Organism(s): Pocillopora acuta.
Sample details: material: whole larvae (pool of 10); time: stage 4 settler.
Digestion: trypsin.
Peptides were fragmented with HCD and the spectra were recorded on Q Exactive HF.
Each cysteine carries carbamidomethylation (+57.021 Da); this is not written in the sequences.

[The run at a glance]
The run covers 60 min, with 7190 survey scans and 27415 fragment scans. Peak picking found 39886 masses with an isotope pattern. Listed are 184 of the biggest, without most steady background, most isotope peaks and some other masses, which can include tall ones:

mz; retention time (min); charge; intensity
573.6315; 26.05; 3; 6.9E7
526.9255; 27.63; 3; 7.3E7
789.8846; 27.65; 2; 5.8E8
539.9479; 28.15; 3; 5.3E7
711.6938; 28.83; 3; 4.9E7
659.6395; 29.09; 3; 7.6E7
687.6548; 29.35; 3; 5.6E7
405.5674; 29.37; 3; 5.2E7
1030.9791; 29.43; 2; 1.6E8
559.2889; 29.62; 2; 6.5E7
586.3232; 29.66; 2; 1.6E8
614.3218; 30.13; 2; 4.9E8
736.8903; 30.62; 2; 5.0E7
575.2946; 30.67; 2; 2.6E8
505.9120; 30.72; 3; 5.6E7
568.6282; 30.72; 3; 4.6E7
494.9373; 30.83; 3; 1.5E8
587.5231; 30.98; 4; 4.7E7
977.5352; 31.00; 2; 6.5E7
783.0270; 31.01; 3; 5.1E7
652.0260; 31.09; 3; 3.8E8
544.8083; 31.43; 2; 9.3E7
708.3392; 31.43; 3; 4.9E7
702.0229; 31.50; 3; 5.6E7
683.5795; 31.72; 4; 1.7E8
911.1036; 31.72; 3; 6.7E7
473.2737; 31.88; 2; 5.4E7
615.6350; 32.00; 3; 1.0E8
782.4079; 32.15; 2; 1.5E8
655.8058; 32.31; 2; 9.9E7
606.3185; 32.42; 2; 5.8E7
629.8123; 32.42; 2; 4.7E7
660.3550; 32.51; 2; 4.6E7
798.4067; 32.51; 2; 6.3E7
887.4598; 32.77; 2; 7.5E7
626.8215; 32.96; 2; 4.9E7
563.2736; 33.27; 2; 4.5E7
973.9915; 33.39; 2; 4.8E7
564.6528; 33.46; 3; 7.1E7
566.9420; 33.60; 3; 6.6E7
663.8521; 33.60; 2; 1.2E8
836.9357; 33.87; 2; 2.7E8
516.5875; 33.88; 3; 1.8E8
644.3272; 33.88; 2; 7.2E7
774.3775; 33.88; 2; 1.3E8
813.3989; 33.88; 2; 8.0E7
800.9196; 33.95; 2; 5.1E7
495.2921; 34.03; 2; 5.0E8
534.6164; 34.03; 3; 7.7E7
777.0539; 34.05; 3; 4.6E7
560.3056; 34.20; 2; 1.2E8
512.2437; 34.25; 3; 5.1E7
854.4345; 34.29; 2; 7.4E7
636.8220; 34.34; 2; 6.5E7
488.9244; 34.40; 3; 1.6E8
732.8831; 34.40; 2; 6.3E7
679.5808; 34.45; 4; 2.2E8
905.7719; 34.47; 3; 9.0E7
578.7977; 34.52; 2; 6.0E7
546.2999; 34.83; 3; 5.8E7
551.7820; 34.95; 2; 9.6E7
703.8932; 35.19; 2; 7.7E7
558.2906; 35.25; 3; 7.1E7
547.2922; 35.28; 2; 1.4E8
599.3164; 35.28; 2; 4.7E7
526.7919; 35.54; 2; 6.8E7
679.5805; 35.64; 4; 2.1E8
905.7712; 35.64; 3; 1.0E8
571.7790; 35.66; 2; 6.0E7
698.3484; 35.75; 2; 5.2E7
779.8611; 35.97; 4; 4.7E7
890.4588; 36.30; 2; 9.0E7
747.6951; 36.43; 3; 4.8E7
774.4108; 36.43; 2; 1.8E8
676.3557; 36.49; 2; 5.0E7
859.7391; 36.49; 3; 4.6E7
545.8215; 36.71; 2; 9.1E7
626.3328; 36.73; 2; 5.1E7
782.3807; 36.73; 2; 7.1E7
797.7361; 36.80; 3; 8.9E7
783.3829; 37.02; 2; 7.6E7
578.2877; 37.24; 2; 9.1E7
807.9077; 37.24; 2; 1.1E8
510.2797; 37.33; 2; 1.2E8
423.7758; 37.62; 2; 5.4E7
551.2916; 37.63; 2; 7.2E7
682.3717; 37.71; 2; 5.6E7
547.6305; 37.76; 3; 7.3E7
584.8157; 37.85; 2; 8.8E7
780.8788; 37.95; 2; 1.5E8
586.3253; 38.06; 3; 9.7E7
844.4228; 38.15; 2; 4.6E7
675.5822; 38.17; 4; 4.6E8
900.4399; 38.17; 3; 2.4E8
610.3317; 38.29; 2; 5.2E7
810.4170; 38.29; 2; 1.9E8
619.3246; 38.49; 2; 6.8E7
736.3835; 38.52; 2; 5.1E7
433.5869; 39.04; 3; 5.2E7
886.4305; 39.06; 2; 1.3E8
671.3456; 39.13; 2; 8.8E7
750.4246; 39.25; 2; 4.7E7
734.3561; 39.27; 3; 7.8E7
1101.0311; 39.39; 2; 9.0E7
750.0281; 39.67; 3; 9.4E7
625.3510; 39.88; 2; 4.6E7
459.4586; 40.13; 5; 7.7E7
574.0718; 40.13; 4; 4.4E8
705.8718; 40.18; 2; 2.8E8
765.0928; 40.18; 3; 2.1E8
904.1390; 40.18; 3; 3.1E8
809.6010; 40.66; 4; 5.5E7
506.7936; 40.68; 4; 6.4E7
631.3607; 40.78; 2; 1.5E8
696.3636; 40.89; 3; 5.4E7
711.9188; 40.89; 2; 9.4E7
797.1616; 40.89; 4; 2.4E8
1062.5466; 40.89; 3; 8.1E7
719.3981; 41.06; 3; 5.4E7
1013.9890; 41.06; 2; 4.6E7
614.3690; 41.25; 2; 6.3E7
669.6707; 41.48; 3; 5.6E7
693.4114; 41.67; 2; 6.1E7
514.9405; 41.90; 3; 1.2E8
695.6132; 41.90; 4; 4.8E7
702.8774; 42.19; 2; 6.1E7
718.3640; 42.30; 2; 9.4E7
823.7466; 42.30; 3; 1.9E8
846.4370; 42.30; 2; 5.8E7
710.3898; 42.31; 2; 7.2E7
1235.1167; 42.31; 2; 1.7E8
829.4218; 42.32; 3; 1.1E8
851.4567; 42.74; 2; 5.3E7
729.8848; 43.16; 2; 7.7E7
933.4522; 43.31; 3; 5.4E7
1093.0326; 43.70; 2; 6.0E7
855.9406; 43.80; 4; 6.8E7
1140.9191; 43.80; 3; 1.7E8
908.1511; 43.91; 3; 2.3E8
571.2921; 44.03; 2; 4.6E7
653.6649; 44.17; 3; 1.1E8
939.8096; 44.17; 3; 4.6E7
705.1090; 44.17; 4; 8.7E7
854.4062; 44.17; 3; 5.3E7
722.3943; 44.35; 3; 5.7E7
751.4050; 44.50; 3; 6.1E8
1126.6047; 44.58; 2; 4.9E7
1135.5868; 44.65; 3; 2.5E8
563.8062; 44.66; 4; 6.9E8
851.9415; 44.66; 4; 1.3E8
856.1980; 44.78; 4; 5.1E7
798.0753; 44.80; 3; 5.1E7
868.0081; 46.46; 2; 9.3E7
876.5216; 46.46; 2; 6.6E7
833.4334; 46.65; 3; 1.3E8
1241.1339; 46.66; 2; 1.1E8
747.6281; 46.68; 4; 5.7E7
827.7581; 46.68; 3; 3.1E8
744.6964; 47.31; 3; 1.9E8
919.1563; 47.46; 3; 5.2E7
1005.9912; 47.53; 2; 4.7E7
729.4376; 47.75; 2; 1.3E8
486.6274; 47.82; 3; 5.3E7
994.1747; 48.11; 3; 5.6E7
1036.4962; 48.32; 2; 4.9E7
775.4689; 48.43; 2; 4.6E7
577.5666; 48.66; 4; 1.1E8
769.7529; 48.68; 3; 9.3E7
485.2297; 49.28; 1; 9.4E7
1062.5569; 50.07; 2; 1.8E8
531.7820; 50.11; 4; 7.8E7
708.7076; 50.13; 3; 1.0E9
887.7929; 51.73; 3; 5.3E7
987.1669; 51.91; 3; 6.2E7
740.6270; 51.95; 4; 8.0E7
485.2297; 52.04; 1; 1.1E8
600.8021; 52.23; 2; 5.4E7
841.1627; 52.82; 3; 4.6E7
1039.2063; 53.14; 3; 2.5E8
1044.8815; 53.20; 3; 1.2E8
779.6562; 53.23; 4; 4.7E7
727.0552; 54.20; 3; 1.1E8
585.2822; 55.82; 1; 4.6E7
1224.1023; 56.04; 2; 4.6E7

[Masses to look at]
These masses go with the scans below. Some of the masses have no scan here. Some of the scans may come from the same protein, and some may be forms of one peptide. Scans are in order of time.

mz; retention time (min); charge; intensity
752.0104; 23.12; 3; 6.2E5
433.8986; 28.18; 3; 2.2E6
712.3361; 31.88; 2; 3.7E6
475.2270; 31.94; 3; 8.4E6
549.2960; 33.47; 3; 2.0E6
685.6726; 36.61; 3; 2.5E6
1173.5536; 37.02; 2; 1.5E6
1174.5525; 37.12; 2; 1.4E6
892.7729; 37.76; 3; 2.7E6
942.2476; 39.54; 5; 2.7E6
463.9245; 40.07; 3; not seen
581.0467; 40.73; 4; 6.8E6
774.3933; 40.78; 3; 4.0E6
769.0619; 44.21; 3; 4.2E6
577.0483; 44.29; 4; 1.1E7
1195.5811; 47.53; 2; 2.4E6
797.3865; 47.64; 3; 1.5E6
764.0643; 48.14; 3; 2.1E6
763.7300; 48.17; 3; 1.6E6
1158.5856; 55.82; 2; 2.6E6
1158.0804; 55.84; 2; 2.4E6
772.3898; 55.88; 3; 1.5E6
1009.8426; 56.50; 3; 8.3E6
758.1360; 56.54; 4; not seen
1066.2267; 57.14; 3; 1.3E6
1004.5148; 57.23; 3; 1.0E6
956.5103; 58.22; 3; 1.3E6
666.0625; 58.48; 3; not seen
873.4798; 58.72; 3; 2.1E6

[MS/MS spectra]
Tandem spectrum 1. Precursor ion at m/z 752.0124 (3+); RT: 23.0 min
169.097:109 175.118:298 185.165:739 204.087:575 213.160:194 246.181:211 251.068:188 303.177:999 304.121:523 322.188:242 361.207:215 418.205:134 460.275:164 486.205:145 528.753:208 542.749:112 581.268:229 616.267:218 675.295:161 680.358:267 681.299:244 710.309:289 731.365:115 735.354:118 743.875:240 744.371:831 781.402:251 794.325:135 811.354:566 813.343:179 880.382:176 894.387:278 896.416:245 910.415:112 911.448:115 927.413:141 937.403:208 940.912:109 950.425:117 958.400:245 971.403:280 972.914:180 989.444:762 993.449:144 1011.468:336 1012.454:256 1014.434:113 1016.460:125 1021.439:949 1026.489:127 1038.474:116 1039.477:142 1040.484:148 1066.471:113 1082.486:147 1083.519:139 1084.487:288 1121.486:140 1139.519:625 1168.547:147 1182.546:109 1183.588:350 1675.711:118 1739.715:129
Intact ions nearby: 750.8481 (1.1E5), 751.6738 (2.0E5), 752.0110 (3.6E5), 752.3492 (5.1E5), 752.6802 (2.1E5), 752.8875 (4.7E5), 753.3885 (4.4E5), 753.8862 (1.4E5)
Plausible peptides: {"LVPADDREETGLM(+15.99)TEYDQR": "almost certain"}
Matched peaks: 303.177 -> y2; 1021.439 -> y17^2; 989.444 -> y17-CH4SO^2; 185.165 -> a2; 811.354 -> y6; 175.118 -> y1; 710.309 -> y5; 958.400 -> y7; 681.299 -> y17^3; 581.268 -> y4; 937.403 -> y15^2; 213.160 -> b2; 972.914 -> y16^2; 794.325 -> y6-NH3; 418.205 -> y3; 910.415 -> b16-NH3^2; 940.912 -> y16-CH4SO^2

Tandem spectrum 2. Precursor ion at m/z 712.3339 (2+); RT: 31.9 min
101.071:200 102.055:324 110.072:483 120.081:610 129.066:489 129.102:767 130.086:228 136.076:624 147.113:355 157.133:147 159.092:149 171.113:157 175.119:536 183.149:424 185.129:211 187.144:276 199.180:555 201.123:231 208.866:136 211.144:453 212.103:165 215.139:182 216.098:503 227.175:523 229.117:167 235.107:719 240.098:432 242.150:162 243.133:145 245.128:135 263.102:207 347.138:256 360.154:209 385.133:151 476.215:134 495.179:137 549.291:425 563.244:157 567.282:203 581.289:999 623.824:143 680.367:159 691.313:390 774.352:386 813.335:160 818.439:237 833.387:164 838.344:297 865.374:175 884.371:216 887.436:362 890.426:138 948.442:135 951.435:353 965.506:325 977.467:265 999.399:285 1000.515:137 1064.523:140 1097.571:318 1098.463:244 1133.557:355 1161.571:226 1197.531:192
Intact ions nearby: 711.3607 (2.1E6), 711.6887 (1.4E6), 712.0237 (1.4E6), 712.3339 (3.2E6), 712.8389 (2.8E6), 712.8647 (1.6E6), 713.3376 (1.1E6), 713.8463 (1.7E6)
Plausible peptides: {"DFPLLM(+15.99)SHYER": "almost certain"}
Matched peaks: 581.289 -> y9^2; 235.107 -> a2; 136.076 -> Imm-Y; 120.081 -> Imm-F; 175.119 -> y1; 110.072 -> Imm-H; 549.291 -> y9-CH4SO^2; 691.313 -> y5; 774.352 -> y6-CH4SO; 887.436 -> y7-CH4SO; 951.435 -> y7; 102.055 -> Imm-E; 1097.571 -> y9-CH4SO; 838.344 -> y6; 1161.571 -> y9; 360.154 -> b3; 263.102 -> b2; 1064.523 -> y8; 1000.515 -> y8-CH4SO; 476.215 -> y7^2

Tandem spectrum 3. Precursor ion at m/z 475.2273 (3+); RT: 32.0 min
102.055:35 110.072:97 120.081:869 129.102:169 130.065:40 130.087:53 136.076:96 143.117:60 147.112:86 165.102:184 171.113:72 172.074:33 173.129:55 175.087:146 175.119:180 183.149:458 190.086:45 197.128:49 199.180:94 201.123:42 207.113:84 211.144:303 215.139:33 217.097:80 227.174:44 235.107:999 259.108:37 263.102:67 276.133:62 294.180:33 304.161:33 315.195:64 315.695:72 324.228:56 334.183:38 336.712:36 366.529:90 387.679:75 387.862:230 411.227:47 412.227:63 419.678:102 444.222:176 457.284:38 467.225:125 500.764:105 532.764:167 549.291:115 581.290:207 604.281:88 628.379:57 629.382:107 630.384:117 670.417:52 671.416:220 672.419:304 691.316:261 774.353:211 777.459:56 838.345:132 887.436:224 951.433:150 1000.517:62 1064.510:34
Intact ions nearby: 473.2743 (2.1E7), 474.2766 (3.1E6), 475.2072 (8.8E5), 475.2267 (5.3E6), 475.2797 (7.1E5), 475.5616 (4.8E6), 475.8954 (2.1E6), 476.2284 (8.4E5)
The same neutral mass as scan 2, in a different charge state and at about the same time. The peaks in common include scan 2's b2, y1, y5, y6, y7, y8 and y9^2.
Plausible peptides: {"DFPLLM(+15.99)SHYER": "almost certain"}
Matched peaks: 235.107 -> a2; 120.081 -> Imm-F; 183.149 -> int. PL-CO; 211.144 -> int. PL; 691.316 -> y5; 387.862 -> y9^3; 887.436 -> y7-CH4SO; 774.353 -> y6-CH4SO; 581.290 -> y9^2; 175.119 -> y1; 532.764 -> y8^2; 951.433 -> y7; 838.345 -> y6; 467.225 -> y3; 549.291 -> y9-CH4SO^2; 500.764 -> y8-CH4SO^2; 419.678 -> y6^2; 110.072 -> Imm-H; 136.076 -> Imm-Y; 199.180 -> int. LL-CO; 604.281 -> y4; 387.679 -> y6-CH4SO^2; 263.102 -> b2; 1000.517 -> y8-CH4SO; 324.228 -> int. PLL; 227.174 -> int. LL; 102.055 -> Imm-E; 1064.510 -> y8; 304.161 -> y2

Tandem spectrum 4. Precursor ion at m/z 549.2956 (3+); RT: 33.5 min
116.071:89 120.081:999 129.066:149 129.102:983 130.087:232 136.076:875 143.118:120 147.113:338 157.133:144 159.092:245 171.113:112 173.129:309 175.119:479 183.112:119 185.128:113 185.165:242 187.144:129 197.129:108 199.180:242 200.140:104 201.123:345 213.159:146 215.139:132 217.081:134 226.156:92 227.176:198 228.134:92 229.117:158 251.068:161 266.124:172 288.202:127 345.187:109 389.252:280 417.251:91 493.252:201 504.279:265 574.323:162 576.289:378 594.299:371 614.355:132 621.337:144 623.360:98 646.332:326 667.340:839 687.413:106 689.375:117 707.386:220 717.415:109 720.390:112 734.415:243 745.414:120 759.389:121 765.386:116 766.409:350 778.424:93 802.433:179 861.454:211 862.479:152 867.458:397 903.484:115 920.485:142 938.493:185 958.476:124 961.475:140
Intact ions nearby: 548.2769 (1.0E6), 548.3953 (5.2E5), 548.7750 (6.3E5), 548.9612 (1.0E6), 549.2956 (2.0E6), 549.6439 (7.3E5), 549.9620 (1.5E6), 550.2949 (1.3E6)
Plausible peptides: {"HQAGVTIATVYDLTR as its M+1 isotope": "almost certain"}
Matched peaks: 136.076 -> Imm-Y; 667.340 -> y5; 175.119 -> y1; 867.458 -> y7; 576.289 -> b6-H2O; 594.299 -> b6; 766.409 -> y6; 389.252 -> y3; 504.279 -> y4; 707.386 -> b7; 861.454 -> b9-H2O; 493.252 -> b5; 938.493 -> y8; 266.124 -> b2; 920.485 -> y8-H2O; 745.414 -> y14-H2O^2; 689.375 -> b7-H2O; 345.187 -> b7-H2O^2; 778.424 -> b8; 228.134 -> int. AGV

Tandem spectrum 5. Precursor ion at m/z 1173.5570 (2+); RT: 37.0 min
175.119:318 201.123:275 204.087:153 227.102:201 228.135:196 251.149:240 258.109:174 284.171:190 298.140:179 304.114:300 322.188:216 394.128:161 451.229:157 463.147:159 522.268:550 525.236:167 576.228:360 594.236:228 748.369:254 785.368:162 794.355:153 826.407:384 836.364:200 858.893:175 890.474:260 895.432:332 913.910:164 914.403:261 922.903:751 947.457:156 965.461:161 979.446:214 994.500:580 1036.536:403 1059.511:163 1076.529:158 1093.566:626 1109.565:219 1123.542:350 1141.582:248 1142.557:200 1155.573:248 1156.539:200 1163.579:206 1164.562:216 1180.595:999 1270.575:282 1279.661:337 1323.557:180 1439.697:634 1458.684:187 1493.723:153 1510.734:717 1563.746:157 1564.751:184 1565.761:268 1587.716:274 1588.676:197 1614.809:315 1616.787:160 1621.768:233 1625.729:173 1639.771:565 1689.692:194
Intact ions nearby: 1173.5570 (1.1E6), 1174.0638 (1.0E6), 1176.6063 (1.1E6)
Plausible peptides: {"IDYDSIEACVSGPLGNELEHK": "highly likely"}
Matched peaks: 1180.595 -> y11; 1510.734 -> y14; 1439.697 -> y13; 1093.566 -> y10; 1639.771 -> y15; 1036.536 -> y9; 826.407 -> y7; 576.228 -> b5-H2O; 1279.661 -> y12; 201.123 -> a2; 1621.768 -> y15-H2O; 594.236 -> b5; 1164.562 -> precursor-H2O^2; 1163.579 -> y11-NH3; 836.364 -> b7; 284.171 -> y2; 1059.511 -> y19^2; 1076.529 -> y10-NH3; 1493.723 -> y14-NH3

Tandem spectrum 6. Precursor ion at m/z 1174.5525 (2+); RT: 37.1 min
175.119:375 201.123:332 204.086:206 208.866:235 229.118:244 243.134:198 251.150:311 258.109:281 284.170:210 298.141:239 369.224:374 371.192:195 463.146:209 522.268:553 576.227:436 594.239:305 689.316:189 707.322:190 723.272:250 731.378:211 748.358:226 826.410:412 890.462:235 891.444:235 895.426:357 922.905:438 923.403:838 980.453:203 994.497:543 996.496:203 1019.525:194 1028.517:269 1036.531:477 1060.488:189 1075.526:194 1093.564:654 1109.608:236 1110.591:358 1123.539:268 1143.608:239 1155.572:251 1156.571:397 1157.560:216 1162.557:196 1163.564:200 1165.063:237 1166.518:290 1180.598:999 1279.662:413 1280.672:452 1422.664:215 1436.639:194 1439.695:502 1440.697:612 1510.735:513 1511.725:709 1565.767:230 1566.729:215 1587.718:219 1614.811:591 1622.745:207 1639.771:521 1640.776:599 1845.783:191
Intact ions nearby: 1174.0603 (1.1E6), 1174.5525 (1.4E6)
Plausible peptides: {"IDYDSIEACVSGPLGNELEHK as its M+2 isotope": "almost certain"}
Matched peaks: 1180.598 -> y11; 1093.564 -> y10; 1440.697 -> y13+i; 1640.776 -> y15+i; 1639.771 -> y15; 1510.735 -> y14; 1439.695 -> y13; 1036.531 -> y9; 1280.672 -> y12+i; 576.227 -> b5-H2O; 1279.662 -> y12; 826.410 -> y7; 201.123 -> a2; 594.239 -> b5; 1166.518 -> b10; 229.118 -> b2; 1422.664 -> y13-NH3; 284.170 -> y2; 1622.745 -> y15-NH3; 1163.564 -> y11-NH3; 1019.525 -> y9-NH3; 707.322 -> b6; 689.316 -> b6-H2O

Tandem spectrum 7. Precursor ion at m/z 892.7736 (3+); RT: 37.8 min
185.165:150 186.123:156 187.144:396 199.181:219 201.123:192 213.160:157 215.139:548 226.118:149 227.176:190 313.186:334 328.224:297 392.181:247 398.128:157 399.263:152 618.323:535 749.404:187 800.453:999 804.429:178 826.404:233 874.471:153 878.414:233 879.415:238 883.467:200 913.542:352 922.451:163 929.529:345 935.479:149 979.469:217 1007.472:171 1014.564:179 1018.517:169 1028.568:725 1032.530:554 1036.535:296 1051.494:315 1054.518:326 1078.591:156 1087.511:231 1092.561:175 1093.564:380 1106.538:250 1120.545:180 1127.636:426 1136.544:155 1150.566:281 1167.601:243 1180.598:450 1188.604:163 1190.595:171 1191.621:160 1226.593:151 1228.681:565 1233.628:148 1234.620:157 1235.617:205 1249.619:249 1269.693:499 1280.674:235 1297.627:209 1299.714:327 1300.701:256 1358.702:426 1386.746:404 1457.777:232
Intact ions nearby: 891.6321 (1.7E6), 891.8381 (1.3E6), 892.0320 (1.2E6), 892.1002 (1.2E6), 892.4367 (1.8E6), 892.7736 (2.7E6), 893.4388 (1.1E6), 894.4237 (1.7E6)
Plausible peptides: {"SLKIDYDSIEACVSGPLGNELEHK as its M+2 isotope": "highly likely"}
Matched peaks: 1180.598 -> y11; 1093.564 -> y10; 1036.535 -> y9; 826.404 -> y7; 1235.617 -> b11; 201.123 -> b2; 1018.517 -> b9-NH3; 922.451 -> b8

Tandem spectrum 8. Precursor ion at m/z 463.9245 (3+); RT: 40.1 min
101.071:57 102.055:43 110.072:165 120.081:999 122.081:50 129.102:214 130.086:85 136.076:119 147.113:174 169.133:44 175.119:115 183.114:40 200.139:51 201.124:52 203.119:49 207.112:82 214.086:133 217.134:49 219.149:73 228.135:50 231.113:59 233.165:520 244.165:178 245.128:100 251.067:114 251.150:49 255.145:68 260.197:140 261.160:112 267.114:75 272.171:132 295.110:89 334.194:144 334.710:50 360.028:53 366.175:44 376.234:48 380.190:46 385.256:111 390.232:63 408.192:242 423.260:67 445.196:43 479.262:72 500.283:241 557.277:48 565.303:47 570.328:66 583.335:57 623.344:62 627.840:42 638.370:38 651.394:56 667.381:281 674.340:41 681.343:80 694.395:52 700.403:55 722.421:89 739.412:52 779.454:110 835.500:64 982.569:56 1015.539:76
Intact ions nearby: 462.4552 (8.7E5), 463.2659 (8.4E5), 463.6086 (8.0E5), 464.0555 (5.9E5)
Plausible peptides: {"LFM(+15.99)FLVEHLPK": "almost certain"}
Matched peaks: 120.081 -> Imm-F; 233.165 -> a2; 408.192 -> b3; 129.102 -> y1-H2O; 244.165 -> y2; 147.113 -> y1; 110.072 -> Imm-H; 261.160 -> b2; 722.421 -> y6; 295.110 -> int. FM(+15.99); 130.086 -> y1-NH3; 267.114 -> int. FM(+15.99)-CO; 479.262 -> int. LVEH; 835.500 -> y7; 623.344 -> y5; 982.569 -> y8; 251.150 -> int. HL; 565.303 -> y9^2; 380.190 -> int. EHL; 366.175 -> int. VEH; 102.055 -> Imm-E

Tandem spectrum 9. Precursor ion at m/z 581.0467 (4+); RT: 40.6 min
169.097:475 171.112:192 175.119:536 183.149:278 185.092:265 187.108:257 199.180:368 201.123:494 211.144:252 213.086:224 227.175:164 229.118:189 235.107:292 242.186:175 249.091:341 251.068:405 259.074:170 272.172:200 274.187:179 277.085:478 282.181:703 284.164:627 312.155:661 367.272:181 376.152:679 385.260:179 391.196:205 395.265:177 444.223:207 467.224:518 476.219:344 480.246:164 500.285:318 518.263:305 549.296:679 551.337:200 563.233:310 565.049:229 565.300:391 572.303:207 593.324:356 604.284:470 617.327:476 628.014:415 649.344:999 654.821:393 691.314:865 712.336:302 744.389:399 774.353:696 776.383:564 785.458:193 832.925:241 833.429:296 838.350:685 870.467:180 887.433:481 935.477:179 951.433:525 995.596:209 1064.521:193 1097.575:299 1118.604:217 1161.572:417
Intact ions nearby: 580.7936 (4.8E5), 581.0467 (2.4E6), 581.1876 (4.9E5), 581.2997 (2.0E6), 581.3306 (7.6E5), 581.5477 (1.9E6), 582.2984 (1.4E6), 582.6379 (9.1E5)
Compared with scan 3, the neutral mass is about 897.50 Da heavier. Recurring here: that scan's y1, y3, y4, y5, y6, y7 and y8.
Plausible peptides: {"M(+15.99)EVPALIKDFPLLM(+15.99)SHYER": "almost certain"}
Matched peaks: 649.344 -> y16^3; 691.314 -> y5; 282.181 -> int. PAL; 774.353 -> y6-CH4SO; 838.350 -> y6; 376.152 -> b3; 312.155 -> b3-CH4SO; 776.383 -> y12^2; 175.119 -> y1; 951.433 -> y7; 467.224 -> y3; 887.433 -> y7-CH4SO; 277.085 -> b2; 604.284 -> y4; 1161.572 -> y9; 744.389 -> y12-CH4SO^2; 654.821 -> y10^2; 565.300 -> precursor-CH4SO^4+i; 593.324 -> b6-CH4SO; 476.219 -> y7^2; 249.091 -> a2; 712.336 -> y11^2; 1097.575 -> y9-CH4SO; 833.429 -> y13^2+i; 832.925 -> y13^2; 565.049 -> precursor-CH4SO^4; 213.086 -> b2-CH4SO; 444.223 -> y7-CH4SO^2; 391.196 -> int. KDF; 1064.521 -> y8; 395.265 -> int. PALI; 259.074 -> b2-H2O; 480.246 -> b5-CH4SO

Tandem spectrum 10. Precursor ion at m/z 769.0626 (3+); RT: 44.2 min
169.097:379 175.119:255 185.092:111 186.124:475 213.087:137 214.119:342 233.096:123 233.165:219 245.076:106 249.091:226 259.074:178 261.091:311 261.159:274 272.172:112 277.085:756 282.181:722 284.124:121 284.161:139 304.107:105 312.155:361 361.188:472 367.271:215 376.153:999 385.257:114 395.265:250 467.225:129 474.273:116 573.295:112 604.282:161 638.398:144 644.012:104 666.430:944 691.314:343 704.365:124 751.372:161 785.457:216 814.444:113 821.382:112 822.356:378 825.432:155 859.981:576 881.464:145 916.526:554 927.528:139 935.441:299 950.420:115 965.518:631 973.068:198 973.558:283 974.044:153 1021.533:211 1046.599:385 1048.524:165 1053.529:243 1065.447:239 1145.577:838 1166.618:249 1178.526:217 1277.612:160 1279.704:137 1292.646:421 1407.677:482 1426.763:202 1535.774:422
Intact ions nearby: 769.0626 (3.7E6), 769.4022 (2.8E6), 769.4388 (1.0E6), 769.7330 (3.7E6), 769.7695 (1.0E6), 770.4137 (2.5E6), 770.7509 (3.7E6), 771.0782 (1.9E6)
Against scan 9, this peptide measures about 15.99 Da lighter. Recurring here: scan 9's b2, b3, y1, y3, y4 and y5. Moved by the same mass, divided by the ion's charge: scan 9's y6 to 822.356, y7 to 935.441, y8 to 1048.524, y9 to 1145.577, y16^3 to 644.012.
Plausible peptides: {"M(+15.99)EVPALIKDFPLLMSHYER": "almost certain"}
Matched peaks: 376.153 -> b3; 1145.577 -> y9; 277.085 -> b2; 282.181 -> int. PAL; 965.518 -> y16^2; 1407.677 -> y11; 1535.774 -> y12; 1292.646 -> y10; 822.356 -> y6; 312.155 -> b3-CH4SO; 691.314 -> y5; 935.441 -> y7; 175.119 -> y1; 395.265 -> int. PALI; 249.091 -> a2; 259.074 -> b2-H2O; 1048.524 -> y8; 604.282 -> y4; 881.464 -> y14^2; 213.087 -> b2-CH4SO; 467.225 -> y3; 573.295 -> y9^2; 644.012 -> y16^3

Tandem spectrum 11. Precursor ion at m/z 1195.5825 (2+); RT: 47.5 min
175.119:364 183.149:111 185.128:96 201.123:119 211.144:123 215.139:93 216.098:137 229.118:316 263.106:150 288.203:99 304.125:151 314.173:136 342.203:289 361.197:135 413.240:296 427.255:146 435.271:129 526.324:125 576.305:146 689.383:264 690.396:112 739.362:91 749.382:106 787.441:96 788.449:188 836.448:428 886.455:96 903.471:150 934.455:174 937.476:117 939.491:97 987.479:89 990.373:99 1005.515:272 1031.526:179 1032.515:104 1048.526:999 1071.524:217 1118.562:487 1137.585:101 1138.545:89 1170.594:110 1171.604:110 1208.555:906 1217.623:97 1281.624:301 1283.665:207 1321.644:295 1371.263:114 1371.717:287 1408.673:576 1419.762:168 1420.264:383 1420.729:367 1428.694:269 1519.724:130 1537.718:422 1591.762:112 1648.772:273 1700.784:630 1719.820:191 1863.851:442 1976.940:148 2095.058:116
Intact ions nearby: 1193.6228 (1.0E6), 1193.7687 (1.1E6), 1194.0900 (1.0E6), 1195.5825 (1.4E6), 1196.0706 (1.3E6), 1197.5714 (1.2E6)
Plausible peptides: {"VELALYYESLCPDCQLFIR as its M+1 isotope": "almost certain"}
Matched peaks: 1048.526 -> y8; 1208.555 -> y9; 1700.784 -> y13; 1408.673 -> y11; 1863.851 -> y14; 836.448 -> y6; 1537.718 -> y12; 175.119 -> y1; 229.118 -> b2; 413.240 -> b4; 1321.644 -> y10; 342.203 -> b3; 689.383 -> b6; 934.455 -> y7-NH3; 1976.940 -> y15; 427.255 -> int. ELAL; 314.173 -> int. ELA; 435.271 -> y3; 526.324 -> b5; 201.123 -> a2; 288.203 -> y2; 185.128 -> int. LA

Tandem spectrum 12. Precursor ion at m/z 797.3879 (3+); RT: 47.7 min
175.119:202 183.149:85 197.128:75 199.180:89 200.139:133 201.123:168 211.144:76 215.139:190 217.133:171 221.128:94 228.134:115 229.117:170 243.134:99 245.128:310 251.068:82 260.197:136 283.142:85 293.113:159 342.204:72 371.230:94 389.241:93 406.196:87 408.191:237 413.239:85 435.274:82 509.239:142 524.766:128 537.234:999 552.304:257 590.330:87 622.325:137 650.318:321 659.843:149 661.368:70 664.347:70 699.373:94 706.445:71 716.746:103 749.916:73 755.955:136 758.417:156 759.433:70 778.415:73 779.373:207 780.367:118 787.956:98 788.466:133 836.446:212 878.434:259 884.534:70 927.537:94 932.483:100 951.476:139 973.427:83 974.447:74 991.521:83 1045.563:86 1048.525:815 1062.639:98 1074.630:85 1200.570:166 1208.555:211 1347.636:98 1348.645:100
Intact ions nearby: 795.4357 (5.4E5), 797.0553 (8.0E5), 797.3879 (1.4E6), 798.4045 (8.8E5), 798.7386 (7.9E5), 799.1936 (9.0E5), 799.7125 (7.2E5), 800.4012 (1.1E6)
Plausible peptides: {"VELALYYESLCPDCQLFIR as its M+1 isotope": "almost certain"}
Matched peaks: 1048.525 -> y8; 836.446 -> y6; 1208.555 -> y9; 175.119 -> y1; 229.117 -> b2; 201.123 -> a2; 951.476 -> y7; 524.766 -> y8^2; 413.239 -> b4; 435.274 -> y3; 342.204 -> b3

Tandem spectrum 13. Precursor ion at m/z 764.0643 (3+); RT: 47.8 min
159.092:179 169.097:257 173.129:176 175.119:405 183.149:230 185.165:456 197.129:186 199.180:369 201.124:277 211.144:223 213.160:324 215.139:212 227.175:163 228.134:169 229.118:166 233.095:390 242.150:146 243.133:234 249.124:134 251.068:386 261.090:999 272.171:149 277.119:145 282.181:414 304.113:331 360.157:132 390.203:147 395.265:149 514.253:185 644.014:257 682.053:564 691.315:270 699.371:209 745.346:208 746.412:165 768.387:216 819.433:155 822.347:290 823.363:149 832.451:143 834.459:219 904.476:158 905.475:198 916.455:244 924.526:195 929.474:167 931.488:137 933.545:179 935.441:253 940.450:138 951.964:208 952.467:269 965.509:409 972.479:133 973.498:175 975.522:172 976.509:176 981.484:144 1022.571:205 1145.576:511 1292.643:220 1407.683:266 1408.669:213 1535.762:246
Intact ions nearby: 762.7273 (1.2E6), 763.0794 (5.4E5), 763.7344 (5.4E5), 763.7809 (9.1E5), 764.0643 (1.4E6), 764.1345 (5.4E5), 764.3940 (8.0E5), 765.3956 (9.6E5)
Plausible peptides: {"MEVPALIKDFPLLMSHYER as its M+1 isotope": "almost certain"}
Matched peaks: 261.090 -> b2; 1145.576 -> y9; 282.181 -> int. PAL; 965.509 -> y16^2; 175.119 -> y1; 233.095 -> a2; 691.315 -> y5; 1407.683 -> y11; 644.014 -> y16^3; 935.441 -> y7; 1535.762 -> y12; 1292.643 -> y10; 768.387 -> y12^2; 395.265 -> int. PALI; 360.157 -> b3

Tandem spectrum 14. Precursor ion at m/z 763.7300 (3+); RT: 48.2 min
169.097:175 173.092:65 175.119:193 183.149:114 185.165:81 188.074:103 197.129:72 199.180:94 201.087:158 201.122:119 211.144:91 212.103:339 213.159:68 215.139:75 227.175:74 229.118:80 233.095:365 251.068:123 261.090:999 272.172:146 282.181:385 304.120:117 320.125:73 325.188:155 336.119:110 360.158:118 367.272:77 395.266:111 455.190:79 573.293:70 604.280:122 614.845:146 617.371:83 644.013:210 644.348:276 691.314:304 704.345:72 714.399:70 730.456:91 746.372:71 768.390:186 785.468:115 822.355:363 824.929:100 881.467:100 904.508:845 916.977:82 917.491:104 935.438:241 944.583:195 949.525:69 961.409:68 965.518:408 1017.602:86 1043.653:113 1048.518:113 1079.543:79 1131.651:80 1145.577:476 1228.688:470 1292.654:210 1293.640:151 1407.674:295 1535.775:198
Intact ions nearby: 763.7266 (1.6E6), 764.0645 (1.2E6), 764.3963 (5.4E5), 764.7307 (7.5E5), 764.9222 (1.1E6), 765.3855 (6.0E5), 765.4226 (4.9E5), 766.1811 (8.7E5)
Relative to scan 10, this peptide measures about 16.00 Da lighter. The peaks in common include that scan's y9, y9^2, y10, y11, y12, y14^2, y16^2 and y16^3. Shifted by that mass: that scan's b2 to 261.090, b3 to 360.158.
Plausible peptides: {"MEVPALIKDFPLLMSHYER": "almost certain"}
Matched peaks: 261.090 -> b2; 1145.577 -> y9; 965.518 -> y16^2; 282.181 -> int. PAL; 233.095 -> a2; 822.355 -> y6; 691.314 -> y5; 1407.674 -> y11; 644.348 -> y16^3+i; 935.438 -> y7; 644.013 -> y16^3; 1292.654 -> y10; 1535.775 -> y12; 175.119 -> y1; 768.390 -> y12^2; 169.097 -> int. PA; 604.280 -> y4; 201.122 -> int. EV-CO; 360.158 -> b3; 183.149 -> int. PL-CO; 1048.518 -> y8; 395.266 -> int. PALI; 824.929 -> y13^2; 881.467 -> y14^2; 199.180 -> int. LI-CO; 211.144 -> int. PL; 916.977 -> y15^2; 229.118 -> int. EV; 227.175 -> int. LI; 704.345 -> y11^2; 197.129 -> int. VP; 573.293 -> y9^2

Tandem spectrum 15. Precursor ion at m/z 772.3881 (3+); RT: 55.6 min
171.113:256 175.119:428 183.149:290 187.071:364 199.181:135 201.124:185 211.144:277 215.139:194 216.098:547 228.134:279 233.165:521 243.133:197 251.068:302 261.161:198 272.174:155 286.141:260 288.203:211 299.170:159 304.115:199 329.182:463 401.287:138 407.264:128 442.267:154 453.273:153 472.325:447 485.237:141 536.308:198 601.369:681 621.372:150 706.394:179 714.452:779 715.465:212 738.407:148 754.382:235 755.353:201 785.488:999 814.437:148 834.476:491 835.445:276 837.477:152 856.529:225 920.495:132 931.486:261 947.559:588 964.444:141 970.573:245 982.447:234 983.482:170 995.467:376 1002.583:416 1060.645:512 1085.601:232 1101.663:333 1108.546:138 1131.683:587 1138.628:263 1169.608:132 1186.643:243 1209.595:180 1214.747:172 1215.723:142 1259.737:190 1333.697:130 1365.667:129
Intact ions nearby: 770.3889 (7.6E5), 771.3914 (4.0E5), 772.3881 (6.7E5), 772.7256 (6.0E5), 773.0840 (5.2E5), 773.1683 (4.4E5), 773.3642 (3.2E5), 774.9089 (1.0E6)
Plausible peptides: {"FLGDYTDGLFTDNAALEAILR": "almost certain"}
Matched peaks: 785.488 -> y7; 714.452 -> y6; 601.369 -> y5; 233.165 -> a2; 472.325 -> y4; 175.119 -> y1; 970.573 -> y9; 1186.643 -> y11; 982.447 -> b9; 1085.601 -> y10; 856.529 -> y8; 288.203 -> y2; 261.161 -> b2; 964.444 -> b9-H2O; 401.287 -> y3; 1169.608 -> y11-NH3
Probably co-isolated: GEVQALLNAIEFLK (2+, m/z 772.94): 187.071 -> b2; 286.141 -> b3; 407.264 -> y3; 485.237 -> b5; 536.308 -> y4; 834.476 -> y7; 947.559 -> y8; 1060.645 -> y9; 1131.683 -> y10; 1259.737 -> y11

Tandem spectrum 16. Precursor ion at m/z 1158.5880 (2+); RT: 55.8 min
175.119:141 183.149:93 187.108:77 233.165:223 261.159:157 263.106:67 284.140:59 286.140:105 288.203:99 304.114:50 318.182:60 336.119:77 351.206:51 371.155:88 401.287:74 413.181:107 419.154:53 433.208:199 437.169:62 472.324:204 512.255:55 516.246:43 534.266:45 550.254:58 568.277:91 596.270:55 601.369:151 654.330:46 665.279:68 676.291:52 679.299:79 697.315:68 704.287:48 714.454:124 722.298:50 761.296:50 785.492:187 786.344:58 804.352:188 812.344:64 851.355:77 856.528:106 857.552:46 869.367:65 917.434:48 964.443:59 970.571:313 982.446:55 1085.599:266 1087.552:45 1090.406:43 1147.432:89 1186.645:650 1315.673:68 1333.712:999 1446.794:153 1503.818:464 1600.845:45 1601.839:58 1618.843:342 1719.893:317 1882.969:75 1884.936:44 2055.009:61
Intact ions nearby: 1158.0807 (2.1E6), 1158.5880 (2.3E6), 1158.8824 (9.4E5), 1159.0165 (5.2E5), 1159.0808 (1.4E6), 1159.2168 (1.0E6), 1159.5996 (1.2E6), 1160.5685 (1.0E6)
Plausible peptides: {"FLGDYTDGLFTDNAALEAILR as its M+1 isotope": "almost certain"}
Matched peaks: 1333.712 -> y12; 1186.645 -> y11; 1503.818 -> y14; 1618.843 -> y15; 1719.893 -> y16; 970.571 -> y9; 1085.599 -> y10; 233.165 -> a2; 472.324 -> y4; 433.208 -> b4; 785.492 -> y7; 261.159 -> b2; 1446.794 -> y13; 601.369 -> y5; 175.119 -> y1; 714.454 -> y6; 856.528 -> y8; 286.140 -> int. LGD; 288.203 -> y2; 568.277 -> a5; 336.119 -> int. GDY; 851.355 -> b8-H2O; 1882.969 -> y17; 401.287 -> y3; 697.315 -> b6; 869.367 -> b8; 812.344 -> b7; 437.169 -> int. GDYT; 2055.009 -> y19; 318.182 -> b3; 964.443 -> b9-H2O; 1601.839 -> y15-NH3; 596.270 -> b5; 982.446 -> b9; 1600.845 -> y15-H2O

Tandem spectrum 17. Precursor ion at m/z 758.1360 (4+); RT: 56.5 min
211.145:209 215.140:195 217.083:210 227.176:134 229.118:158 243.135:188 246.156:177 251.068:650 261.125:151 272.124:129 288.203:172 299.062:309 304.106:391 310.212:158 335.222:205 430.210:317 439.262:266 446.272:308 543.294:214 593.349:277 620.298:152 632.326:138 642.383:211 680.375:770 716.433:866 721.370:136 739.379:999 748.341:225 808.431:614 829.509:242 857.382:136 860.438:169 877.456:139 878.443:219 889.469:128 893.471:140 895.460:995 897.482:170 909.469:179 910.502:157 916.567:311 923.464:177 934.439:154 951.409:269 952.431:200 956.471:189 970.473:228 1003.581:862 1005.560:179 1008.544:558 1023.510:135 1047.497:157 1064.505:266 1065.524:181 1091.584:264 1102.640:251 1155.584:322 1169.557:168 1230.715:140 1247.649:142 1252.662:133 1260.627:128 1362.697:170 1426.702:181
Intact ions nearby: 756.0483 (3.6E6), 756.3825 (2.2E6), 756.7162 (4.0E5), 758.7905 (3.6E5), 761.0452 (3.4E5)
Plausible peptides: {"ASSEFPFGQLPVLEVDGVM(+15.99)LSQSFSIAR as its M+2 isotope": "highly likely"}
Matched peaks: 895.460 -> y8; 680.375 -> y6; 808.431 -> y7; 1008.544 -> y9; 1155.584 -> y10; 430.210 -> int. PFGQ; 446.272 -> y4; 1064.505 -> b10; 1091.584 -> y10-CH4SO; 878.443 -> y8-NH3; 543.294 -> int. PFGQL; 1426.702 -> y13; 246.156 -> y2; 1362.697 -> y13-CH4SO; 310.212 -> int. LPV; 877.456 -> y8-H2O; 272.124 -> int. VDG; 1260.627 -> b12

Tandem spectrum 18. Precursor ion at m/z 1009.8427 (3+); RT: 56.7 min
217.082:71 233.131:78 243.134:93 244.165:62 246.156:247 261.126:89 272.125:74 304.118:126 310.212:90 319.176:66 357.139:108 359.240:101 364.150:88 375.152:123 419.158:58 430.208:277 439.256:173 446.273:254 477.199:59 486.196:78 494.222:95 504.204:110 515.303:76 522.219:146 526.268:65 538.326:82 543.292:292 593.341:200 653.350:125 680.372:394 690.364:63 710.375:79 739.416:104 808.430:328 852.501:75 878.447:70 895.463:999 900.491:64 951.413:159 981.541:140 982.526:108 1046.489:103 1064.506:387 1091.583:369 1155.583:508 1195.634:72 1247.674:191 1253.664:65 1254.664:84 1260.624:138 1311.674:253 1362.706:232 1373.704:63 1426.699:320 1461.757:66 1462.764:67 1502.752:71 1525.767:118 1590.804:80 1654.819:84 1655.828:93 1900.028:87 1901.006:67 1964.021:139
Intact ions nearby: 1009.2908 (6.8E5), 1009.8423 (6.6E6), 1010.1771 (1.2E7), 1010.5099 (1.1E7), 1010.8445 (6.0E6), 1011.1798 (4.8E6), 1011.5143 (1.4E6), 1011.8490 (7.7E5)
Plausible peptides: {"ASSEFPFGQLPVLEVDGVM(+15.99)LSQSFSIAR": "almost certain"}
Matched peaks: 895.463 -> y8; 1155.583 -> y10; 680.372 -> y6; 1064.506 -> b10; 1091.583 -> y10-CH4SO; 808.430 -> y7; 1426.699 -> y13; 543.292 -> int. PFGQL; 430.208 -> int. PFGQ; 446.273 -> y4; 1311.674 -> y12; 246.156 -> y2; 1362.706 -> y13-CH4SO; 593.341 -> y5; 1247.674 -> y12-CH4SO; 439.256 -> int. PVLE; 951.413 -> b9; 522.219 -> b5; 1964.021 -> y18; 1260.624 -> b12; 653.350 -> int. PVLEVD; 375.152 -> b4; 1525.767 -> y14; 504.204 -> b5-H2O; 357.139 -> b4-H2O; 1046.489 -> b10-H2O; 359.240 -> y3; 494.222 -> a5; 243.134 -> int. LE; 1655.828 -> y15+i; 310.212 -> int. LPV; 261.126 -> int. M(+15.99)L; 364.150 -> int. SEF; 1900.028 -> y18-CH4SO; 1654.819 -> y15; 538.326 -> int. PVLEV; 1590.804 -> y15-CH4SO; 233.131 -> int. M(+15.99)L-CO; 272.125 -> int. VDG; 217.082 -> int. SE; 1502.752 -> b14; 1253.664 -> y23^2; 1373.704 -> b13; 419.158 -> int. DGVM(+15.99)

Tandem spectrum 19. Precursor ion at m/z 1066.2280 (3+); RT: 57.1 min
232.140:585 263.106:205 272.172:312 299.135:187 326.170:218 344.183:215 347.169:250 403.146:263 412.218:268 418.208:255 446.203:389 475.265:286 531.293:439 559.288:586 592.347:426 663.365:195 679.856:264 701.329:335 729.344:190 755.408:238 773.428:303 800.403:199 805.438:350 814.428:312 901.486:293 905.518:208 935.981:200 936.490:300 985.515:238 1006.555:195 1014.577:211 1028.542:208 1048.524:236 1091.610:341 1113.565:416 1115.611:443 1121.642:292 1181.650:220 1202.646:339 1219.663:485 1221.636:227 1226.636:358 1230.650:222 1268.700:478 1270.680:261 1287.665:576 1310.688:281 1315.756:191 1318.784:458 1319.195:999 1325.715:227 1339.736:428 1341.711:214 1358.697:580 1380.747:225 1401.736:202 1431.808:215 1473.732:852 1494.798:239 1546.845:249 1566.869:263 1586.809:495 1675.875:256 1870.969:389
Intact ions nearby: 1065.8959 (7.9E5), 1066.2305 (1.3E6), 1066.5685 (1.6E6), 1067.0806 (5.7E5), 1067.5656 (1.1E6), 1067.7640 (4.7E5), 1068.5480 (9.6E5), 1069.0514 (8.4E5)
Plausible peptides: {"LPSNFPVTQELVGNLLDAGDTLQNAIKDGR as its M+1 isotope": "almost certain"}
Matched peaks: 1319.195 -> y25^2; 1473.732 -> y14; 559.288 -> b5; 232.140 -> y2; 1358.697 -> y13; 1287.665 -> y12; 1586.809 -> y15; 1115.611 -> y10; 531.293 -> a5; 1113.565 -> b10; 1870.969 -> y18; 446.203 -> int. PSNF; 1226.636 -> b11; 773.428 -> y7; 936.490 -> y18^2+i; 901.486 -> y8; 475.265 -> y4; 1310.688 -> y25-NH3^2; 412.218 -> b4; 679.856 -> y13^2; 1270.680 -> y24^2; 347.169 -> y3; 985.515 -> y19^2; 755.408 -> b7; 1325.715 -> b12; 1230.650 -> y11; 1014.577 -> y9; 935.981 -> y18^2; 299.135 -> int. PSN

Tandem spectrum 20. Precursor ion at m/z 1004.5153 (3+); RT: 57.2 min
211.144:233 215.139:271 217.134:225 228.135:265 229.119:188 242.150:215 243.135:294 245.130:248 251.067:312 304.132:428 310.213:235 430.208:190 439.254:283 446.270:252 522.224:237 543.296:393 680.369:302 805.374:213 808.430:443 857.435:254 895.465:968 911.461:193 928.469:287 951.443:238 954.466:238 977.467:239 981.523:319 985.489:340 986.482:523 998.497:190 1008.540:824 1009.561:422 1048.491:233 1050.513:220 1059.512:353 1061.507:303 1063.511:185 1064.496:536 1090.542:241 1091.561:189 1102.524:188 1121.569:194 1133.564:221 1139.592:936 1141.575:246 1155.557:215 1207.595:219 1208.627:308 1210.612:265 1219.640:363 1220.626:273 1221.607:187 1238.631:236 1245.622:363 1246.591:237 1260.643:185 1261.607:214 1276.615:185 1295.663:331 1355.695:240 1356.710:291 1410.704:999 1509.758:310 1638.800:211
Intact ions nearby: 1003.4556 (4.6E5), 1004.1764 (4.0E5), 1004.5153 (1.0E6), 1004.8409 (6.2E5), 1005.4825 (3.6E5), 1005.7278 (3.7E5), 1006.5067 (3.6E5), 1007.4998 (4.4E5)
Relative to scan 18, this peptide measures about 15.98 Da lighter. The peaks in common include scan 18's b5, b10, b12, y4, y6, y7 and y8. Moved by the same mass: that scan's y10 to 1139.592, y12 to 1295.663, y13 to 1410.704, y14 to 1509.758.
Plausible peptides: {"ASSEFPFGQLPVLEVDGVMLSQSFSIAR": "highly likely"}
Matched peaks: 1410.704 -> y13; 895.465 -> y8; 1139.592 -> y10; 1008.540 -> y9; 1064.496 -> b10; 808.430 -> y7; 1295.663 -> y12; 1509.758 -> y14; 680.369 -> y6; 1356.710 -> b13-NH3; 439.254 -> int. PVLE; 1220.626 -> y11-H2O; 446.270 -> y4; 1355.695 -> b13-H2O; 522.224 -> b5; 310.213 -> int. LPV; 1638.800 -> y15; 1121.569 -> y10-H2O; 430.208 -> int. PFGQ; 998.497 -> precursor-H2O^3; 1221.607 -> y11-NH3; 1260.643 -> b12

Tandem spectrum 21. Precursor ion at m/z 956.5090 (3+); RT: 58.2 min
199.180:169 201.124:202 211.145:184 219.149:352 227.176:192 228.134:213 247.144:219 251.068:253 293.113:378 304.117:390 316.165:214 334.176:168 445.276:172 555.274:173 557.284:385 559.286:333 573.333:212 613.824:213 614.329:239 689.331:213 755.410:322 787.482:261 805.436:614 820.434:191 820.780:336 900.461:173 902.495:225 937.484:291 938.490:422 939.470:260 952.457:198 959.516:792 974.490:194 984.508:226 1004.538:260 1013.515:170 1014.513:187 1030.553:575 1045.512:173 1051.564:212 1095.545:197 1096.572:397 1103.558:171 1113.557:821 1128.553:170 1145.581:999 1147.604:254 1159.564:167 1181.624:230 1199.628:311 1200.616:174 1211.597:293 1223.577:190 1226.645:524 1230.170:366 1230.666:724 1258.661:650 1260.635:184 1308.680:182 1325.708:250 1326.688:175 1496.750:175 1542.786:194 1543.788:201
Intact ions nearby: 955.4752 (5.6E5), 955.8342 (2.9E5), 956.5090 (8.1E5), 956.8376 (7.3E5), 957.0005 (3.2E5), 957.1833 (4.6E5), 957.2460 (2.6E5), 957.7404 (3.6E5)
Plausible peptides: {"LPSNFPVTQELVGNLLDAGDTLQNAIK": "almost certain"}
Matched peaks: 1145.581 -> y11; 1113.557 -> b10; 959.516 -> y9; 1258.661 -> y12; 1030.553 -> y10; 1226.645 -> b11; 559.286 -> b5; 755.410 -> b7; 1325.708 -> b12; 984.508 -> b9; 902.495 -> y8; 228.134 -> int. NL; 573.333 -> y5; 201.124 -> int. VT; 1095.545 -> b10-H2O; 227.176 -> int. LL; 1014.513 -> y10-NH3+i; 211.145 -> b2; 1308.680 -> b12-NH3; 555.274 -> int. PVTQE; 445.276 -> y4; 1013.515 -> y10-NH3; 1128.553 -> y11-NH3; 199.180 -> int. LL-CO

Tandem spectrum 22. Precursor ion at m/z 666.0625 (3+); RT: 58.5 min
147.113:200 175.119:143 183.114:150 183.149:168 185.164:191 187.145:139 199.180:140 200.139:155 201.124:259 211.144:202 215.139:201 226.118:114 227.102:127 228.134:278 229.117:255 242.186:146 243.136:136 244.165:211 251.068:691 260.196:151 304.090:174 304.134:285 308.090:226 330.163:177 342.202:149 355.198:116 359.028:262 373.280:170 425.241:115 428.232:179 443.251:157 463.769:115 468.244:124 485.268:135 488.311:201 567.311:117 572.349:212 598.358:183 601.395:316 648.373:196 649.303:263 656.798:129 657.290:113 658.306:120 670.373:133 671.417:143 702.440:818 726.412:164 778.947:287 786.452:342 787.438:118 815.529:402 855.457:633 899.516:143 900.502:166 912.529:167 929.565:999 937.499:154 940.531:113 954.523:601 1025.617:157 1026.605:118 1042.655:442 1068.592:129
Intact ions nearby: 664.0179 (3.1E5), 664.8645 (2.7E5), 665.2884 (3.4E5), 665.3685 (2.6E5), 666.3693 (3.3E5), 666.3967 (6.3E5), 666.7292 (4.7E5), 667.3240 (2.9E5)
Plausible peptides: {"LKQDLQEVINLTLDLLK": "almost certain"}
Matched peaks: 929.565 -> y8; 702.440 -> y6; 855.457 -> b7; 954.523 -> b8; 1042.655 -> y9; 815.529 -> y7; 601.395 -> y5; 228.134 -> int. IN; 201.124 -> int. DL-CO; 229.117 -> int. DL; 215.139 -> int. LT; 488.311 -> y4; 147.113 -> y1; 598.358 -> b5; 428.232 -> b7^2; 373.280 -> y3; 912.529 -> y8-NH3; 726.412 -> b6; 443.251 -> int. LTLD; 1025.617 -> y9-NH3; 200.139 -> int. IN-CO; 937.499 -> b8-NH3; 260.196 -> y2; 342.202 -> int. EVI; 242.186 -> b2; 187.145 -> y3^2; 243.136 -> b4^2; 485.268 -> b4; 468.244 -> b4-NH3; 355.198 -> b6-NH3^2

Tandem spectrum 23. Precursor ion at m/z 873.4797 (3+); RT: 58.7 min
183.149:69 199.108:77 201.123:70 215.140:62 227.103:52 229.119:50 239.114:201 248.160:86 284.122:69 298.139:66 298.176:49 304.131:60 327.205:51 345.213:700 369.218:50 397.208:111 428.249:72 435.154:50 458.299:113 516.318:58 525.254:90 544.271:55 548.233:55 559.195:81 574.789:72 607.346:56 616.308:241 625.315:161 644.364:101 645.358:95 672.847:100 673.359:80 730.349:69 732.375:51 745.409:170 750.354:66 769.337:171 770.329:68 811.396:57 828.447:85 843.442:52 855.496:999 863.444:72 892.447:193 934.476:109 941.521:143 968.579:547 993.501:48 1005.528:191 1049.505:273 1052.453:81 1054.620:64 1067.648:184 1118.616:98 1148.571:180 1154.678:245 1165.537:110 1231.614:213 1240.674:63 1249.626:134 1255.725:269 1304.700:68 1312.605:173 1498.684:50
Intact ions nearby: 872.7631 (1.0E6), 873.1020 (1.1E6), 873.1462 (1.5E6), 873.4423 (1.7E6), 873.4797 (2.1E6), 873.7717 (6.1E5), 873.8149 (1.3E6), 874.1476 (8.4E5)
Plausible peptides: {"THPWLDLADVTLTSVLPIEIVER as its M+1 isotope": "almost certain"}
Matched peaks: 855.496 -> y7; 968.579 -> y8; 1049.505 -> b9; 1255.725 -> y11; 1154.678 -> y10; 616.308 -> b11-H2O^2; 1231.614 -> b11-H2O; 239.114 -> b2; 1067.648 -> y9; 1148.571 -> b10; 625.315 -> b11^2; 1249.626 -> b11; 934.476 -> b8; 672.847 -> b12-H2O^2; 645.358 -> y5; 525.254 -> b9^2; 574.789 -> b10^2; 428.249 -> y7^2; 863.444 -> b7; 201.123 -> int. VT; 750.354 -> b6; 215.140 -> int. TL; 516.318 -> y4; 732.375 -> b13^2; 229.119 -> int. LD

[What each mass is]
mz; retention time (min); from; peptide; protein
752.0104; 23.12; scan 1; LVPADDREETGLM(+15.99)TEYDQR; Lipoxygenase (A0A3M6USL8)
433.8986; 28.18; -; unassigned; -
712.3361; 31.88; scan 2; DFPLLM(+15.99)SHYER; Glutathione S-transferase (A0AAU9XD03)
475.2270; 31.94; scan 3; DFPLLM(+15.99)SHYER; Glutathione S-transferase (A0AAU9XD03)
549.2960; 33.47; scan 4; HQAGVTIATVYDLTR as its M+1 isotope; Lipoxygenase (A0A3M6USL8)
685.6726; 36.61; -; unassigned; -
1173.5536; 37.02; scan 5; IDYDSIEACVSGPLGNELEHK; Gamma-interferon-inducible lysosomal thiol reductase (A0AAU9VLT3)
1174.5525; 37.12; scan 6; IDYDSIEACVSGPLGNELEHK as its M+2 isotope; Gamma-interferon-inducible lysosomal thiol reductase (A0AAU9VLT3)
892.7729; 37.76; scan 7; SLKIDYDSIEACVSGPLGNELEHK as its M+2 isotope; Gamma-interferon-inducible lysosomal thiol reductase (A0AAU9VLT3)
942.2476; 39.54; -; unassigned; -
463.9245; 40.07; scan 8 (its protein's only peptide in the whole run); LFM(+15.99)FLVEHLPK; Coiled-coil domain-containing protein 22 homolog (A0A3M6USB8) (rests on one peptide)
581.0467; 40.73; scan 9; M(+15.99)EVPALIKDFPLLM(+15.99)SHYER; Glutathione S-transferase (A0AAU9XD03)
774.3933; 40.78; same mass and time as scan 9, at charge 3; M(+15.99)EVPALIKDFPLLM(+15.99)SHYER; Glutathione S-transferase (A0AAU9XD03)
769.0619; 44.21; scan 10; M(+15.99)EVPALIKDFPLLMSHYER; Glutathione S-transferase (A0AAU9XD03)
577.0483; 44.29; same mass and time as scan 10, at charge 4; M(+15.99)EVPALIKDFPLLMSHYER; Glutathione S-transferase (A0AAU9XD03)
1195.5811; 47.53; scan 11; VELALYYESLCPDCQLFIR as its M+1 isotope; Gamma-interferon-inducible lysosomal thiol reductase (A0AAU9VLT3)
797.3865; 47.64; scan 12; VELALYYESLCPDCQLFIR as its M+1 isotope; Gamma-interferon-inducible lysosomal thiol reductase (A0AAU9VLT3)
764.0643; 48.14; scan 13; MEVPALIKDFPLLMSHYER as its M+1 isotope; Glutathione S-transferase (A0AAU9XD03)
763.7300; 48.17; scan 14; MEVPALIKDFPLLMSHYER; Glutathione S-transferase (A0AAU9XD03)
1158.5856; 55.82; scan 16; FLGDYTDGLFTDNAALEAILR as its M+1 isotope; Lipoxygenase (A0A3M6USL8)
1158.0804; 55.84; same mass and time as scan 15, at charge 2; FLGDYTDGLFTDNAALEAILR; Lipoxygenase (A0A3M6USL8)
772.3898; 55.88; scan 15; FLGDYTDGLFTDNAALEAILR; Lipoxygenase (A0A3M6USL8)
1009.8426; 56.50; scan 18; ASSEFPFGQLPVLEVDGVM(+15.99)LSQSFSIAR; Glutathione S-transferase (A0AAU9XD03)
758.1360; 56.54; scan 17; ASSEFPFGQLPVLEVDGVM(+15.99)LSQSFSIAR as its M+2 isotope; Glutathione S-transferase (A0AAU9XD03)
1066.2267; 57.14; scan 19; LPSNFPVTQELVGNLLDAGDTLQNAIKDGR as its M+1 isotope; Lipoxygenase (A0A3M6USL8)
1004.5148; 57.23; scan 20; ASSEFPFGQLPVLEVDGVMLSQSFSIAR; Glutathione S-transferase (A0AAU9XD03)
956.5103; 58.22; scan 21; LPSNFPVTQELVGNLLDAGDTLQNAIK; Lipoxygenase (A0A3M6USL8)
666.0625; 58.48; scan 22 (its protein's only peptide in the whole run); LKQDLQEVINLTLDLLK; Survival of motor neuron-related-splicing factor 30 (A0A3M6TLP1) (rests on one peptide)
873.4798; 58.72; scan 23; THPWLDLADVTLTSVLPIEIVER as its M+1 isotope; Lipoxygenase (A0A3M6USL8)

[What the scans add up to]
- Scans 1, 4, 15, 16, 19, 21 and 23: 6 peptides of Lipoxygenase (pdam_00002418, A0A3M6USL8, Pocillopora damicornis). These scans cover residues 242-260, 321-343, 653-682, 991-1005 and 1012-1032 of its 3235 residues.
- Scans 2, 3, 9, 10, 13, 14, 17, 18 and 20: 3 peptides of Glutathione S-transferase (PMEA_00020781, A0AAU9XD03, Pocillopora meandrina). These scans cover residues 44-71 and 173-191 of its 210 residues.
- Scans 5, 6, 7, 11 and 12: 3 peptides of Gamma-interferon-inducible lysosomal thiol reductase (PMEA_00000983, A0AAU9VLT3, Pocillopora meandrina). These scans cover residues 27-45 and 135-158 of its 470 residues.